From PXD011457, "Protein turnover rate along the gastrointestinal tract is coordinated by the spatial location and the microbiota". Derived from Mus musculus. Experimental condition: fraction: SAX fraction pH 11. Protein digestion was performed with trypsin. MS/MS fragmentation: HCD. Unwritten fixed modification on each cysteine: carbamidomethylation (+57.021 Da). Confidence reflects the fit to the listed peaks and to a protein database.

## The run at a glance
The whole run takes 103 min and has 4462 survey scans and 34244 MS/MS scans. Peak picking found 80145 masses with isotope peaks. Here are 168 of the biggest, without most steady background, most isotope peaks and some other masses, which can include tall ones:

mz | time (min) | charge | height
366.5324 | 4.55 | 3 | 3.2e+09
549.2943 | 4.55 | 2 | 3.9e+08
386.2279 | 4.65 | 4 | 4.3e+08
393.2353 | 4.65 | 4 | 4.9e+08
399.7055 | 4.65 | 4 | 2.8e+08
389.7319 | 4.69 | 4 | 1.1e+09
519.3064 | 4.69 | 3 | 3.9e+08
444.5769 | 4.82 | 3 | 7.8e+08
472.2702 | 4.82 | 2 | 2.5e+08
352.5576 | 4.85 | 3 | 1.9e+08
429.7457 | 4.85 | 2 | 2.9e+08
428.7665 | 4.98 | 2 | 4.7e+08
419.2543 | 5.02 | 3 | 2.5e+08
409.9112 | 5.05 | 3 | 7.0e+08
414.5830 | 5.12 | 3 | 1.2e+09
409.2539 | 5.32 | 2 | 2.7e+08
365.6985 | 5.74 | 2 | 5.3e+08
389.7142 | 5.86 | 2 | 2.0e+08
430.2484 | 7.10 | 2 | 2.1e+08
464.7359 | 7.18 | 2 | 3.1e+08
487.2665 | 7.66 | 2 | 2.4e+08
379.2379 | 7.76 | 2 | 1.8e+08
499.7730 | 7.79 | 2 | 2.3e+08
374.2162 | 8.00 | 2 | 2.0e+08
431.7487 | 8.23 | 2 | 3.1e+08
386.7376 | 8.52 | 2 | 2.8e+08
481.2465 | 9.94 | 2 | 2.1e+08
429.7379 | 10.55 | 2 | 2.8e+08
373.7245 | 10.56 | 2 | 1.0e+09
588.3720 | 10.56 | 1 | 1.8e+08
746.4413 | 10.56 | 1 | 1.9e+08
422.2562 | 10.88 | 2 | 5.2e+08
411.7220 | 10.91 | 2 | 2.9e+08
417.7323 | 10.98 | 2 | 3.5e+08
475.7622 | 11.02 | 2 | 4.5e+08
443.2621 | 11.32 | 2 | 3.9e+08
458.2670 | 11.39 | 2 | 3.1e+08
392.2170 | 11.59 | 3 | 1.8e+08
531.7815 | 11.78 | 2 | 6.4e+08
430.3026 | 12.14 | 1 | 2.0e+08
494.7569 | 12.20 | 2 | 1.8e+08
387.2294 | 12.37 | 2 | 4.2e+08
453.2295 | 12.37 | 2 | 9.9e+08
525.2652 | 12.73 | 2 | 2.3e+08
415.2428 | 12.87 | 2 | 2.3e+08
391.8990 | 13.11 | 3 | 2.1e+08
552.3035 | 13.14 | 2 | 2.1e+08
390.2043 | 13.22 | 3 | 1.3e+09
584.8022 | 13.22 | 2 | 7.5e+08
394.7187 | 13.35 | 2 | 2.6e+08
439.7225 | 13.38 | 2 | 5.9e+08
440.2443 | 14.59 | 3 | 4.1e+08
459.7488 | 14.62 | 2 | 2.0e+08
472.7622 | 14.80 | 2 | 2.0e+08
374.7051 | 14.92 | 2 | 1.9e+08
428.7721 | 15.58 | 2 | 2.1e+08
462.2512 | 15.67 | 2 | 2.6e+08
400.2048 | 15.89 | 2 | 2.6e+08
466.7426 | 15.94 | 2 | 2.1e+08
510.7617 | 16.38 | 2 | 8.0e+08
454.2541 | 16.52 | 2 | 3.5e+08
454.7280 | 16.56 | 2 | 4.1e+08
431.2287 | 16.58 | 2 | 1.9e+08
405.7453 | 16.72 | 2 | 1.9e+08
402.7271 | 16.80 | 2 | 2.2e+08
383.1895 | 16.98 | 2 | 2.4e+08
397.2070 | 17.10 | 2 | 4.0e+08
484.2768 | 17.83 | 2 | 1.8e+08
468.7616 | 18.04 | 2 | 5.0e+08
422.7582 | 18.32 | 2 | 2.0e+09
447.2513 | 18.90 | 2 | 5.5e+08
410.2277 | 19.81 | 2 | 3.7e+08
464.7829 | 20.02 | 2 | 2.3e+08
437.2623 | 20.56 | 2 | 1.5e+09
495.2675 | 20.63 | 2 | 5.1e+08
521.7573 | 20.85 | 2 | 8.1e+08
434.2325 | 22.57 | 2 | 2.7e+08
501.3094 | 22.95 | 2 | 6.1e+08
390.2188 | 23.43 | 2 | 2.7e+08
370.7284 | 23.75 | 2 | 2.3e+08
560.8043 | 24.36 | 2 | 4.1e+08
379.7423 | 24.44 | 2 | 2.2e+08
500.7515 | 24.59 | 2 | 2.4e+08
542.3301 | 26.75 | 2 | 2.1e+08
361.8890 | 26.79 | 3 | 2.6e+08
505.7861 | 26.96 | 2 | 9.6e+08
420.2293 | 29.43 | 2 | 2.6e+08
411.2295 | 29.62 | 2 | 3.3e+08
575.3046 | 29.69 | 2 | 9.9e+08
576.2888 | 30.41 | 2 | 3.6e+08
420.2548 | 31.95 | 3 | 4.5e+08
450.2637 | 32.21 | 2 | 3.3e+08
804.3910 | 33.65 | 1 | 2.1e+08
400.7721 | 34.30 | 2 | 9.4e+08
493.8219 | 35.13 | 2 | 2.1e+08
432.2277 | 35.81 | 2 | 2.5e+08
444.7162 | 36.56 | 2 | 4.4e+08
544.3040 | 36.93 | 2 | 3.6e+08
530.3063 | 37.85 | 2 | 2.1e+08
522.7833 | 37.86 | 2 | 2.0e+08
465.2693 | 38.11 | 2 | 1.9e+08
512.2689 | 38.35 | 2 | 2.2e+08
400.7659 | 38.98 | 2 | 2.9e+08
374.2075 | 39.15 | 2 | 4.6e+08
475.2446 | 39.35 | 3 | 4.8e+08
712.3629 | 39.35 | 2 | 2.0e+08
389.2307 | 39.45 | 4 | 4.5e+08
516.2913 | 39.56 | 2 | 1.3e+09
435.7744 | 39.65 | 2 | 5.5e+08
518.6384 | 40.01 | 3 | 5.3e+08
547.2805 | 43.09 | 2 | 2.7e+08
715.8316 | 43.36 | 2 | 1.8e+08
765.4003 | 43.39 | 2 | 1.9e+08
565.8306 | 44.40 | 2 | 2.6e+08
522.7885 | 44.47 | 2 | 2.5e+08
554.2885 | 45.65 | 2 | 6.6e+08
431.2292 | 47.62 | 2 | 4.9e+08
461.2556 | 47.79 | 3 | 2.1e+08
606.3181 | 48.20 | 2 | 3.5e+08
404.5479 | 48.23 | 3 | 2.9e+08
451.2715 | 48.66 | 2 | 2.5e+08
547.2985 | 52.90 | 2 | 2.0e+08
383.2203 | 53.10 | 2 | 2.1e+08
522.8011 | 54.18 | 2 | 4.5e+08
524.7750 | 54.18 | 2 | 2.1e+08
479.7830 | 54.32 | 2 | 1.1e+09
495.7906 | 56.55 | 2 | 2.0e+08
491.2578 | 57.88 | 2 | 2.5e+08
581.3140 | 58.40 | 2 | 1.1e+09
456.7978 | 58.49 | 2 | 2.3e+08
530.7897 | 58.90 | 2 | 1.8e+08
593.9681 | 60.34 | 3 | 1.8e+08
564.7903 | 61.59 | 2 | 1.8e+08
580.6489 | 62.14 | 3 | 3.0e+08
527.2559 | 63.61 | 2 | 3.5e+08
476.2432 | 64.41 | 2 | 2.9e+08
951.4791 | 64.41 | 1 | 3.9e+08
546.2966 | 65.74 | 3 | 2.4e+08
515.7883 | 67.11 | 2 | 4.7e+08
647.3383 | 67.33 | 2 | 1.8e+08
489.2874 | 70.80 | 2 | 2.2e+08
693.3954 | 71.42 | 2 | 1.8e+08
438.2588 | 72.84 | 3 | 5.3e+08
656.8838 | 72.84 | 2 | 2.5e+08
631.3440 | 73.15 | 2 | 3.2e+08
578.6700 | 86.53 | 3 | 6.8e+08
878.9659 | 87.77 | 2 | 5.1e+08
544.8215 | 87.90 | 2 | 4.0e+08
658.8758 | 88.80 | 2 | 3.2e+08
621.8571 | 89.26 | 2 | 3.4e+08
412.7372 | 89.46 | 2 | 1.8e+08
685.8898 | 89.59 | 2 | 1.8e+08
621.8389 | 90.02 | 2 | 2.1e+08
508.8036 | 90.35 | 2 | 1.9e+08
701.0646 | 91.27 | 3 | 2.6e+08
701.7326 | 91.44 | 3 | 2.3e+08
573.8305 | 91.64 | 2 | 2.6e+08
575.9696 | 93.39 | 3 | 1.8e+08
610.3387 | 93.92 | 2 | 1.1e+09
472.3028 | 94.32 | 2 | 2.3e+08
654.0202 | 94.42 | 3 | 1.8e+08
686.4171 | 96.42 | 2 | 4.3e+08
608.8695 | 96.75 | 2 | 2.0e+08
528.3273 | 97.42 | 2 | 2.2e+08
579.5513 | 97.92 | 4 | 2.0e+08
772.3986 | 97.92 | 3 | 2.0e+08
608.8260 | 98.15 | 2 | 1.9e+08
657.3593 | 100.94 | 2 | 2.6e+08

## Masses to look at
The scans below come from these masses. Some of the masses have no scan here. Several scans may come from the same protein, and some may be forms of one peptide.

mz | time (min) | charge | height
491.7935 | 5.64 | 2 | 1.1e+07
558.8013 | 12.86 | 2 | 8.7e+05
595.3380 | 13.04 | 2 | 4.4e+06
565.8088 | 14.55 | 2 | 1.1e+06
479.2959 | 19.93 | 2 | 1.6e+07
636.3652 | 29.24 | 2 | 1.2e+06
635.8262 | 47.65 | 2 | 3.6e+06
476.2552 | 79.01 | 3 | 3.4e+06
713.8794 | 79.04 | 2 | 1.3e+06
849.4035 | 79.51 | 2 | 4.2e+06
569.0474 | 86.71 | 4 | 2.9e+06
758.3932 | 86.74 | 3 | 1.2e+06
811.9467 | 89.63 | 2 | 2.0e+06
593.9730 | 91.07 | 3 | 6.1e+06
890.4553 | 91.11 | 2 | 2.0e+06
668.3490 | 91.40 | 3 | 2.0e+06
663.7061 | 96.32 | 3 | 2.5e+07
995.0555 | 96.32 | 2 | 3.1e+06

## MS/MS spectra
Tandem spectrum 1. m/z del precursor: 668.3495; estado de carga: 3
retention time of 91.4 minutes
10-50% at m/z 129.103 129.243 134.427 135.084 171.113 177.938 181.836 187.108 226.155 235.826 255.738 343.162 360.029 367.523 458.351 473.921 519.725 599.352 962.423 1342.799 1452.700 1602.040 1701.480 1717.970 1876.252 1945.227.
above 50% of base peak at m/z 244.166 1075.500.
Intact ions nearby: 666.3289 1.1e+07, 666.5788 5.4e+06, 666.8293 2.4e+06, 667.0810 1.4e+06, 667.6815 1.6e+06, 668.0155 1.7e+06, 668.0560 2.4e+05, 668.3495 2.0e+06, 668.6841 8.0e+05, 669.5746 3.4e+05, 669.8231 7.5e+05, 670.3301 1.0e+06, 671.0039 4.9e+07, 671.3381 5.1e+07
Peak identities: 244.166 y_2, 599.352 y_6, 171.113 b_2, 1075.500 b_10, 129.103 y_1-H2O, 226.155 y_2-H2O, 343.162 int DLN
Peptide candidates:
  IGACRISMADVDLNVAAPK as its M+2 isotope (confidence 60%)
  something else (confidence 40%)
Source protein: AHNAK nucleoprotein (Ahnak, E9Q616), if the peptide is right

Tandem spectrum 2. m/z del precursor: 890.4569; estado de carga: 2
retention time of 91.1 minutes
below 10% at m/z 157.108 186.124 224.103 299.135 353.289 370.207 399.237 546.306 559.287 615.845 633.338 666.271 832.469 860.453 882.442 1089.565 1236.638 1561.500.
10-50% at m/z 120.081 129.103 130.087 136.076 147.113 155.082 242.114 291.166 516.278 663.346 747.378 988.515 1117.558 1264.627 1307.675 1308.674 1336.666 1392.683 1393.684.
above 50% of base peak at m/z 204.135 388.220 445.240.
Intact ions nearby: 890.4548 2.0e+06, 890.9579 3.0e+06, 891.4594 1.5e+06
Peak identities: 147.113 y_1, 204.135 y_2, 291.166 y_3, 388.220 y_4, 445.240 y_5, 516.278 y_6, 663.346 y_7, 399.237 b_3, 546.306 b_4, 633.338 b_5, 747.378 b_6, 860.453 b_7, 988.515 b_8, 1117.558 b_9, 559.287 b_9++, 1264.627 b_10, 1392.683 b_12, 129.103 y_1-H2O, 130.087 y_1-NH3, 186.124 y_2-H2O, 370.207 y_4-H2O, 832.469 a_7, 1089.565 a_9, 1236.638 a_10, 155.082 int GP, 224.103 int GPS-H2O, 242.114 int GPS, 299.135 int GPSG, 120.081 imm F, 1393.684 b_12 iso1
Peptide candidates:
  RELFSNLQEFAGPSGK (confidence 99%)
Source protein: UbiE1 (Tmt1a, Q1XG79)

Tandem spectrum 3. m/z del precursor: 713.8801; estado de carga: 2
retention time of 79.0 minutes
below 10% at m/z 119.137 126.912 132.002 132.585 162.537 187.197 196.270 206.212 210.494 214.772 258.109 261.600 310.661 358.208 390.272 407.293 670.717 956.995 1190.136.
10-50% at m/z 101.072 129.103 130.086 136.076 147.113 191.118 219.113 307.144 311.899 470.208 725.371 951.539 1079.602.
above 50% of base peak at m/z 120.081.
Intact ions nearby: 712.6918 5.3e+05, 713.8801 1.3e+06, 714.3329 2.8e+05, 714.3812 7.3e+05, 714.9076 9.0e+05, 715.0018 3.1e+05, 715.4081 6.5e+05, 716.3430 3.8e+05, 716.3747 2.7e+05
Peak identities: 147.113 y_1, 307.144 y_2, 470.208 y_3, 725.371 y_5, 951.539 y_7, 1079.602 y_8, 219.113 b_2, 129.103 y_1-H2O, 130.086 y_1-NH3, 191.118 a_2, 258.109 int EQ, 101.072 imm Q, 120.081 imm F, 136.076 imm Y
Peptide candidates:
  FAEQLIRVYCK (confidence 99%)
Source protein: Deoxynucleoside triphosphate triphosphohydrolase SAMHD1 (Samhd1, Q60710)

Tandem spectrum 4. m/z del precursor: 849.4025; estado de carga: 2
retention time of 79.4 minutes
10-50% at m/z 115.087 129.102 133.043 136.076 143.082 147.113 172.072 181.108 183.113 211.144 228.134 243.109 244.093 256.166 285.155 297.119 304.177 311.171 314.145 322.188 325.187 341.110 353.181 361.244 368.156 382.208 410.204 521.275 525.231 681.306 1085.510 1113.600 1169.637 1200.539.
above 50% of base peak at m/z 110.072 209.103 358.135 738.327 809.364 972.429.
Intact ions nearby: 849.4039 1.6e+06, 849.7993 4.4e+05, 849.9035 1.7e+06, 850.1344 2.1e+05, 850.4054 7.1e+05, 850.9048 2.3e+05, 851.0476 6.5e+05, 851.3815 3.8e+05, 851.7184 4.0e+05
Peak identities: 147.113 y_1, 361.244 y_3, 521.275 y_4, 681.306 y_5, 738.327 y_6, 809.364 y_7, 972.429 y_8, 1085.510 y_9, 1200.539 y_10, 143.082 b_2, 256.166 b_3, 129.102 y_1-H2O, 353.181 b_4-NH3, 410.204 b_5-NH3, 115.087 a_2, 172.072 int NG, 228.134 int LN, 243.109 int NGA, 244.093 int GAD, 285.155 int LNG, 358.135 int NGAD, 133.043 imm C(cam), 136.076 imm Y
Peptide candidates:
  AALNGADIYAGCCTLK (confidence 99%)
Source protein: Heterogeneous nuclear ribonucleoprotein L-like (Hnrnpll, Q921F4)

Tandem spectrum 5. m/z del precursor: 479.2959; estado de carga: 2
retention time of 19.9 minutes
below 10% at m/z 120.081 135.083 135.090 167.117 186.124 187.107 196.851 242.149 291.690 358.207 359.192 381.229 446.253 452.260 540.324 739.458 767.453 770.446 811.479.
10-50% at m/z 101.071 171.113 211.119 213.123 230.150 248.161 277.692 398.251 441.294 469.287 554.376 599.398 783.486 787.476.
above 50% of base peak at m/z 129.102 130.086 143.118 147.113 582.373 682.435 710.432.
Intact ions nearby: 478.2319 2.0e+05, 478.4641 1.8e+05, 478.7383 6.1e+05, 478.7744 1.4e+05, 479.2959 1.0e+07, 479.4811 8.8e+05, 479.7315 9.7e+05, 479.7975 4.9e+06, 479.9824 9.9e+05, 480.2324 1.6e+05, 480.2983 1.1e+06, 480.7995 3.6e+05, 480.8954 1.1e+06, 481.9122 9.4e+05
Peak identities: 147.113 y_1, 248.161 y_2, 787.476 y_7, 171.113 b_2, 242.149 b_3, 398.251 b_4, 469.287 b_5, 582.373 b_6, 291.690 b_6++, 710.432 b_7, 811.479 b_8, 129.102 y_1-H2O, 130.086 y_1-NH3, 230.150 y_2-H2O, 358.207 y_3-H2O, 359.192 y_3-NH3, 770.446 y_7-NH3, 381.229 b_4-NH3, 452.260 b_5-NH3, 143.118 a_2, 441.294 a_5, 554.376 a_6, 682.435 a_7, 783.486 a_8, 101.071 imm Q
Peptide candidates:
  GLARALQTK (confidence 99%)
Source protein: Fatty acid synthase (Fasn, P19096)

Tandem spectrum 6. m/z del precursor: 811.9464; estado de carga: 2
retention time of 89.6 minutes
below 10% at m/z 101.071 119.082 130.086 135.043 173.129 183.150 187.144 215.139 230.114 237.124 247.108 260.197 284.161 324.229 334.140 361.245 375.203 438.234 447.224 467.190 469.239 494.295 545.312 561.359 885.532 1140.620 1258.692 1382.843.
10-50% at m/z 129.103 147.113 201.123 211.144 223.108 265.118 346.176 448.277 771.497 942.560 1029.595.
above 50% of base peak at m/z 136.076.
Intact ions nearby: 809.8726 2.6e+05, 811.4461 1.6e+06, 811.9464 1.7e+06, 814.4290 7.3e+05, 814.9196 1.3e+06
Peak identities: 147.113 y_1, 260.197 y_2, 361.245 y_3, 448.277 y_4, 561.359 y_5, 771.497 y_7, 885.532 y_8, 942.560 y_9, 1029.595 y_10, 1258.692 y_12, 201.123 b_2, 129.103 y_1-H2O, 130.086 y_1-NH3, 1140.620 y_11-NH3, 346.176 b_3-H2O, 447.224 b_4-H2O, 173.129 a_2, 183.150 int PL-CO, 187.144 int TI-CO, 211.144 int PL, 215.139 int TI, 230.114 int TQ, 237.124 int YT-CO, 247.108 int YT-H2O, 265.118 int YT, 324.229 int PLI, 101.071 imm Q, 136.076 imm Y
Peptide candidates:
  LSYTQSGNPLISTIK as its M+1 isotope (confidence 99%)
Source protein: Protein DOP1B (Dop1b, Q3UHQ6)

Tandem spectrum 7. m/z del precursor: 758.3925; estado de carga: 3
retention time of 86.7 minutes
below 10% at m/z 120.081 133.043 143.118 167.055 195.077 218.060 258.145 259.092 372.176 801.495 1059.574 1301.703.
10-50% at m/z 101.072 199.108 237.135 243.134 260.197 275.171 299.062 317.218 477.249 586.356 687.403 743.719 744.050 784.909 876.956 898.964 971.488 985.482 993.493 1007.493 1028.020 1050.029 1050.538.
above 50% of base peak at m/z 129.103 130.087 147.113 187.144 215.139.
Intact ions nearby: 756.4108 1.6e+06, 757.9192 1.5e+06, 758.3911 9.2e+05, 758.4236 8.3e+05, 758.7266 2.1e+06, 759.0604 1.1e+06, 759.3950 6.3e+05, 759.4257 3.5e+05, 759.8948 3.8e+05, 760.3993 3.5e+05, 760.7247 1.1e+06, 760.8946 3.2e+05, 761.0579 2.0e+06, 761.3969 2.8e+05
Peak identities: 147.113 y_1, 260.197 y_2, 317.218 y_3, 477.249 y_4, 199.108 b_2, 784.909 b_15++, 898.964 b_17++, 1007.493 b_19++, 129.103 y_1-H2O, 130.087 y_1-NH3, 1050.538 b_11-H2O, 120.081 imm F, 133.043 imm C(cam)
Peptide candidates:
  TPRVFNAGGAPRICALDCGLK (confidence 90%)
Source protein: Multifunctional protein CAD (Cad, B2RQC6)

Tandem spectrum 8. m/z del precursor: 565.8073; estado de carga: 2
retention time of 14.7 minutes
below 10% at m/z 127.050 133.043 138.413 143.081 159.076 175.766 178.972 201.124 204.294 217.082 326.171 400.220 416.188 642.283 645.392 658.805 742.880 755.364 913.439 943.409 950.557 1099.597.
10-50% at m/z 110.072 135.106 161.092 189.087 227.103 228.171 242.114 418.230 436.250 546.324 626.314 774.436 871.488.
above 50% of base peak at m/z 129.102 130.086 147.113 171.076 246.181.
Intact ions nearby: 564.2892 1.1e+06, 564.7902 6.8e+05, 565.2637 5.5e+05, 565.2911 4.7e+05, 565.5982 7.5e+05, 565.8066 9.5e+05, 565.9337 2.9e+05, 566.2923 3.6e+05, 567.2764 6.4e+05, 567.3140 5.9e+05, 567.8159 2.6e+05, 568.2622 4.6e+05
Peak identities: 147.113 y_1, 246.181 y_2, 418.230 y_4, 546.324 y_5, 645.392 y_6, 774.436 y_7, 871.488 y_8, 436.250 y_8++, 189.087 b_2, 129.102 y_1-H2O, 130.086 y_1-NH3, 228.171 y_2-H2O, 400.220 y_4-H2O, 171.076 b_2-H2O, 242.114 b_3-H2O, 161.092 a_2, 159.076 int SA, 227.103 int PE, 326.171 int PEV, 626.314 int PEVKGD
Peptide candidates:
  TSAPEVKGDVK (confidence 99%)
Source protein: AHNAK nucleoprotein (Ahnak, E9Q616)

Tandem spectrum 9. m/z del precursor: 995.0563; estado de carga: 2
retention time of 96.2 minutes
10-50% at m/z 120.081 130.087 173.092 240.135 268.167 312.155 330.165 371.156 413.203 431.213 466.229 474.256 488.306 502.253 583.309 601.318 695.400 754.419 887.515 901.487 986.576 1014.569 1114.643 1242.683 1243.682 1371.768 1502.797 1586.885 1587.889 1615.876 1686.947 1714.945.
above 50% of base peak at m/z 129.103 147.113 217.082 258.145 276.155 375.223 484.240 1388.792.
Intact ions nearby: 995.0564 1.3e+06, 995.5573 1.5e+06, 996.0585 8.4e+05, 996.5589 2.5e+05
Peak identities: 147.113 y_1, 276.155 y_2, 375.223 y_3, 488.306 y_4, 1388.792 y_13, 217.082 b_2, 330.165 b_3, 431.213 b_4, 502.253 b_5, 601.318 b_6, 129.103 y_1-H2O, 130.087 y_1-NH3, 258.145 y_2-H2O, 1371.768 y_13-NH3, 312.155 b_3-H2O, 413.203 b_4-H2O, 484.240 b_5-H2O, 583.309 b_6-H2O, 474.256 a_5, 173.092 int TA, 268.167 int AVP, 120.081 imm F
Peptide candidates:
  TDLTAVPASRGITAFIVEK (confidence 99%)
Source protein: Isovaleryl-CoA dehydrogenase, mitochondrial (Ivd, Q9JHI5)

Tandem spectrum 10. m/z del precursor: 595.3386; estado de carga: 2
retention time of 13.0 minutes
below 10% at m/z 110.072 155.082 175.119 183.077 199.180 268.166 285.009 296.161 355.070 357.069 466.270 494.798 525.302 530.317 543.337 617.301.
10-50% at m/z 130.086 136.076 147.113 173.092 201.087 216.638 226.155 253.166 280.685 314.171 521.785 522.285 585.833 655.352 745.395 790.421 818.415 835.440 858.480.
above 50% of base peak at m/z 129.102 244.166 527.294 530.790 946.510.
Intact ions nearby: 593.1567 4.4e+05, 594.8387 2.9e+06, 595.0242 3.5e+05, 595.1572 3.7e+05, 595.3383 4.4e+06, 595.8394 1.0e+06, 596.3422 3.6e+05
Peak identities: 147.113 y_1, 244.166 y_2, 527.294 b_5, 655.352 b_6, 818.415 b_7, 946.510 b_8, 522.285 b_9++, 129.102 y_1-H2O, 130.086 y_1-NH3, 226.155 y_2-H2O, 253.166 b_2-NH3, 790.421 a_7, 136.076 imm Y
Peptide candidates:
  LRAADQYKPK (confidence 99%)
Source protein: Fatty acid synthase (Fasn, P19096)

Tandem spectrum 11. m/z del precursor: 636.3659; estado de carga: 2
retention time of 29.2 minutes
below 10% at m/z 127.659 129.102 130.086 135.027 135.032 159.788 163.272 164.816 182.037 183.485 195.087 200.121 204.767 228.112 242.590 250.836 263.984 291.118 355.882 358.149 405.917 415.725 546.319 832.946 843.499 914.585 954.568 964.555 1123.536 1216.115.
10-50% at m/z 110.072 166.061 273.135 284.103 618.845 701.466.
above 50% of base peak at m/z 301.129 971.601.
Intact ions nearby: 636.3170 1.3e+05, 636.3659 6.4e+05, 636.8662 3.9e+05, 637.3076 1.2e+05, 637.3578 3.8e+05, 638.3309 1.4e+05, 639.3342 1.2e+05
Peak identities: 701.466 y_6, 914.585 y_8, 971.601 y_9, 301.129 b_2, 358.149 b_3, 129.102 y_1-H2O, 130.086 y_1-NH3, 954.568 y_9-NH3, 546.319 y_10-NH3++, 273.135 a_2, 195.087 int HG, 110.072 imm H
Peptide candidates:
  YHGNVTLLRAK (confidence 90%)
Source protein: Fatty acid synthase (Fasn, P19096)

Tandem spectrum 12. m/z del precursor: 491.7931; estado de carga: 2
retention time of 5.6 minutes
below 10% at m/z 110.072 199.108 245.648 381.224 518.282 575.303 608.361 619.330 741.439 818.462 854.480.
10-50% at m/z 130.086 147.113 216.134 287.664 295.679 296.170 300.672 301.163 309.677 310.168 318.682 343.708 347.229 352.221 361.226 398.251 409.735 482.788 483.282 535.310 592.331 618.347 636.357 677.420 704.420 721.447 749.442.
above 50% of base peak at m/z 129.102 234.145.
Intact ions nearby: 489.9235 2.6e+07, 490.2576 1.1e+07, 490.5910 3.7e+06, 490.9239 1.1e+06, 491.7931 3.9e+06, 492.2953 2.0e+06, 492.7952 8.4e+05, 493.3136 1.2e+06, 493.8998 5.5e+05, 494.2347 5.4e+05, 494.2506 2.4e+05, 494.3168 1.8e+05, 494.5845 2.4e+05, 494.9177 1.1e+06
Peak identities: 147.113 y_1, 234.145 y_2, 347.229 y_3, 741.439 y_6, 398.251 b_3, 535.310 b_4, 636.357 b_5, 318.682 b_5++, 749.442 b_6, 129.102 y_1-H2O, 130.086 y_1-NH3, 216.134 y_2-H2O, 381.224 b_3-NH3, 518.282 b_4-NH3, 618.347 b_5-H2O, 619.330 b_5-NH3, 309.677 b_5-H2O++, 310.168 b_5-NH3++, 818.462 b_7-H2O, 409.735 b_7-H2O++, 608.361 a_5, 721.447 a_6, 482.788 precursor-H2O++, 483.282 precursor-NH3++, 110.072 imm H
Peptide candidates:
  QLRHTISK (confidence 99%)
Source protein: Isovaleryl-CoA dehydrogenase, mitochondrial (Ivd, Q9JHI5)

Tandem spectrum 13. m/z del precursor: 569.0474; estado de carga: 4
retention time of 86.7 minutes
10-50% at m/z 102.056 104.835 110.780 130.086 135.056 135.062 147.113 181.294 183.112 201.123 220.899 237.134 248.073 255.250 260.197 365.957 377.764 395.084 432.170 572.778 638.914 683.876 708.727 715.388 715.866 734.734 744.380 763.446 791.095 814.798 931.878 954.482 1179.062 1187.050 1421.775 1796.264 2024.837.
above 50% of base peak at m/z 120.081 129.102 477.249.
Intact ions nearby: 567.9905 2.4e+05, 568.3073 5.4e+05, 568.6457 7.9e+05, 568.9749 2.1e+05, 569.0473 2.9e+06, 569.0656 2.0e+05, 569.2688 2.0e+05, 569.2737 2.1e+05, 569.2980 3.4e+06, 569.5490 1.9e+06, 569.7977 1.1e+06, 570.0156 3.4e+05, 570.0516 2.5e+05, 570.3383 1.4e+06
Same neutral mass as scan 7, in a different charge state and at about the same time. The peaks in common include scan 7's y_1, y_2 and y_4.
Peak identities: 147.113 y_1, 260.197 y_2, 477.249 y_4, 715.866 y_13++, 744.380 y_14++, 715.388 b_6, 129.102 y_1-H2O, 130.086 y_1-NH3, 954.482 b_10-NH3, 120.081 imm F
Peptide candidates:
  TPRVFNAGGAPRICALDCGLK (confidence 90%)
Source protein: Multifunctional protein CAD (Cad, B2RQC6)

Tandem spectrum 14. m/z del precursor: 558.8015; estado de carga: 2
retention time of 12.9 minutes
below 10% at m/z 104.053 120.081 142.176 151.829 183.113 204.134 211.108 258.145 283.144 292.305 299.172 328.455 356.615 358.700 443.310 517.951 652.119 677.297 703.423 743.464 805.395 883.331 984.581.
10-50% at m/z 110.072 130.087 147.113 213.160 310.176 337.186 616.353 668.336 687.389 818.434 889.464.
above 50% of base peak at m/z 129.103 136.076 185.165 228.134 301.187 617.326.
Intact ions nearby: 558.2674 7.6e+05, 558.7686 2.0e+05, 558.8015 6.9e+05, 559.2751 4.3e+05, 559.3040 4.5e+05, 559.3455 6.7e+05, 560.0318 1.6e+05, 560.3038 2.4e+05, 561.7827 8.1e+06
Peak identities: 147.113 y_1, 204.134 y_2, 616.353 y_6, 687.389 y_7, 818.434 y_8, 889.464 y_9, 228.134 b_2, 299.172 b_3, 129.103 y_1-H2O, 130.087 y_1-NH3, 258.145 y_3-NH3, 211.108 b_2-NH3, 104.053 imm M
Peptide candidates:
  LNAMANRAAGK (confidence 99%)
Source protein: Phosphatidylinositol-3-phosphate phosphatase MTMR7 (Mtmr7, Q9Z2C9)

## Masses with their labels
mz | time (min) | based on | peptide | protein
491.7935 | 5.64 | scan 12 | QLRHTISK | Ivd
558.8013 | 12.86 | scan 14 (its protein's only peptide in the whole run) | LNAMANRAAGK | Mtmr7 (rests on one peptide)
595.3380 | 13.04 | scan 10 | LRAADQYKPK | Fasn
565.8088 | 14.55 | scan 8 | TSAPEVKGDVK | Ahnak
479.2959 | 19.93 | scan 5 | GLARALQTK | Fasn
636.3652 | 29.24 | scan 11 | YHGNVTLLRAK | Fasn
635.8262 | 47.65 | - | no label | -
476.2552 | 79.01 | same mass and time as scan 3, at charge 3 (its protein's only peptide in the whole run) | FAEQLIRVYCK | Samhd1 (rests on one peptide)
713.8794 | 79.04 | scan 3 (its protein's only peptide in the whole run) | FAEQLIRVYCK | Samhd1 (rests on one peptide)
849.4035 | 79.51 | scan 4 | AALNGADIYAGCCTLK | Hnrnpll
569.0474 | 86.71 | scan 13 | TPRVFNAGGAPRICALDCGLK | Cad
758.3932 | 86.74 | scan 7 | TPRVFNAGGAPRICALDCGLK | Cad
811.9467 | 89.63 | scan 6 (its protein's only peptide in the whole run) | LSYTQSGNPLISTIK as its M+1 isotope | Dop1b (rests on one peptide)
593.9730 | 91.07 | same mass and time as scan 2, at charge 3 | RELFSNLQEFAGPSGK | Tmt1a
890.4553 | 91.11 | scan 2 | RELFSNLQEFAGPSGK | Tmt1a
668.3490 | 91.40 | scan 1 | IGACRISMADVDLNVAAPK as its M+2 isotope (uncertain) | Ahnak, if the peptide is right
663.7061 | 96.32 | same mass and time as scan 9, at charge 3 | TDLTAVPASRGITAFIVEK | Ivd
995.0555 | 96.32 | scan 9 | TDLTAVPASRGITAFIVEK | Ivd

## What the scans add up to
- Scans 5, 10 and 11: 3 peptides of Fatty acid synthase (Fasn, P19096). These scans cover residues 1144-1152, 2420-2429 and 2432-2442 of its 2504 residues.
- Scans 9 and 12: 2 peptides of Isovaleryl-CoA dehydrogenase, mitochondrial (Ivd, Q9JHI5). These scans cover residues 49-56 and 212-230 of its 424 residues.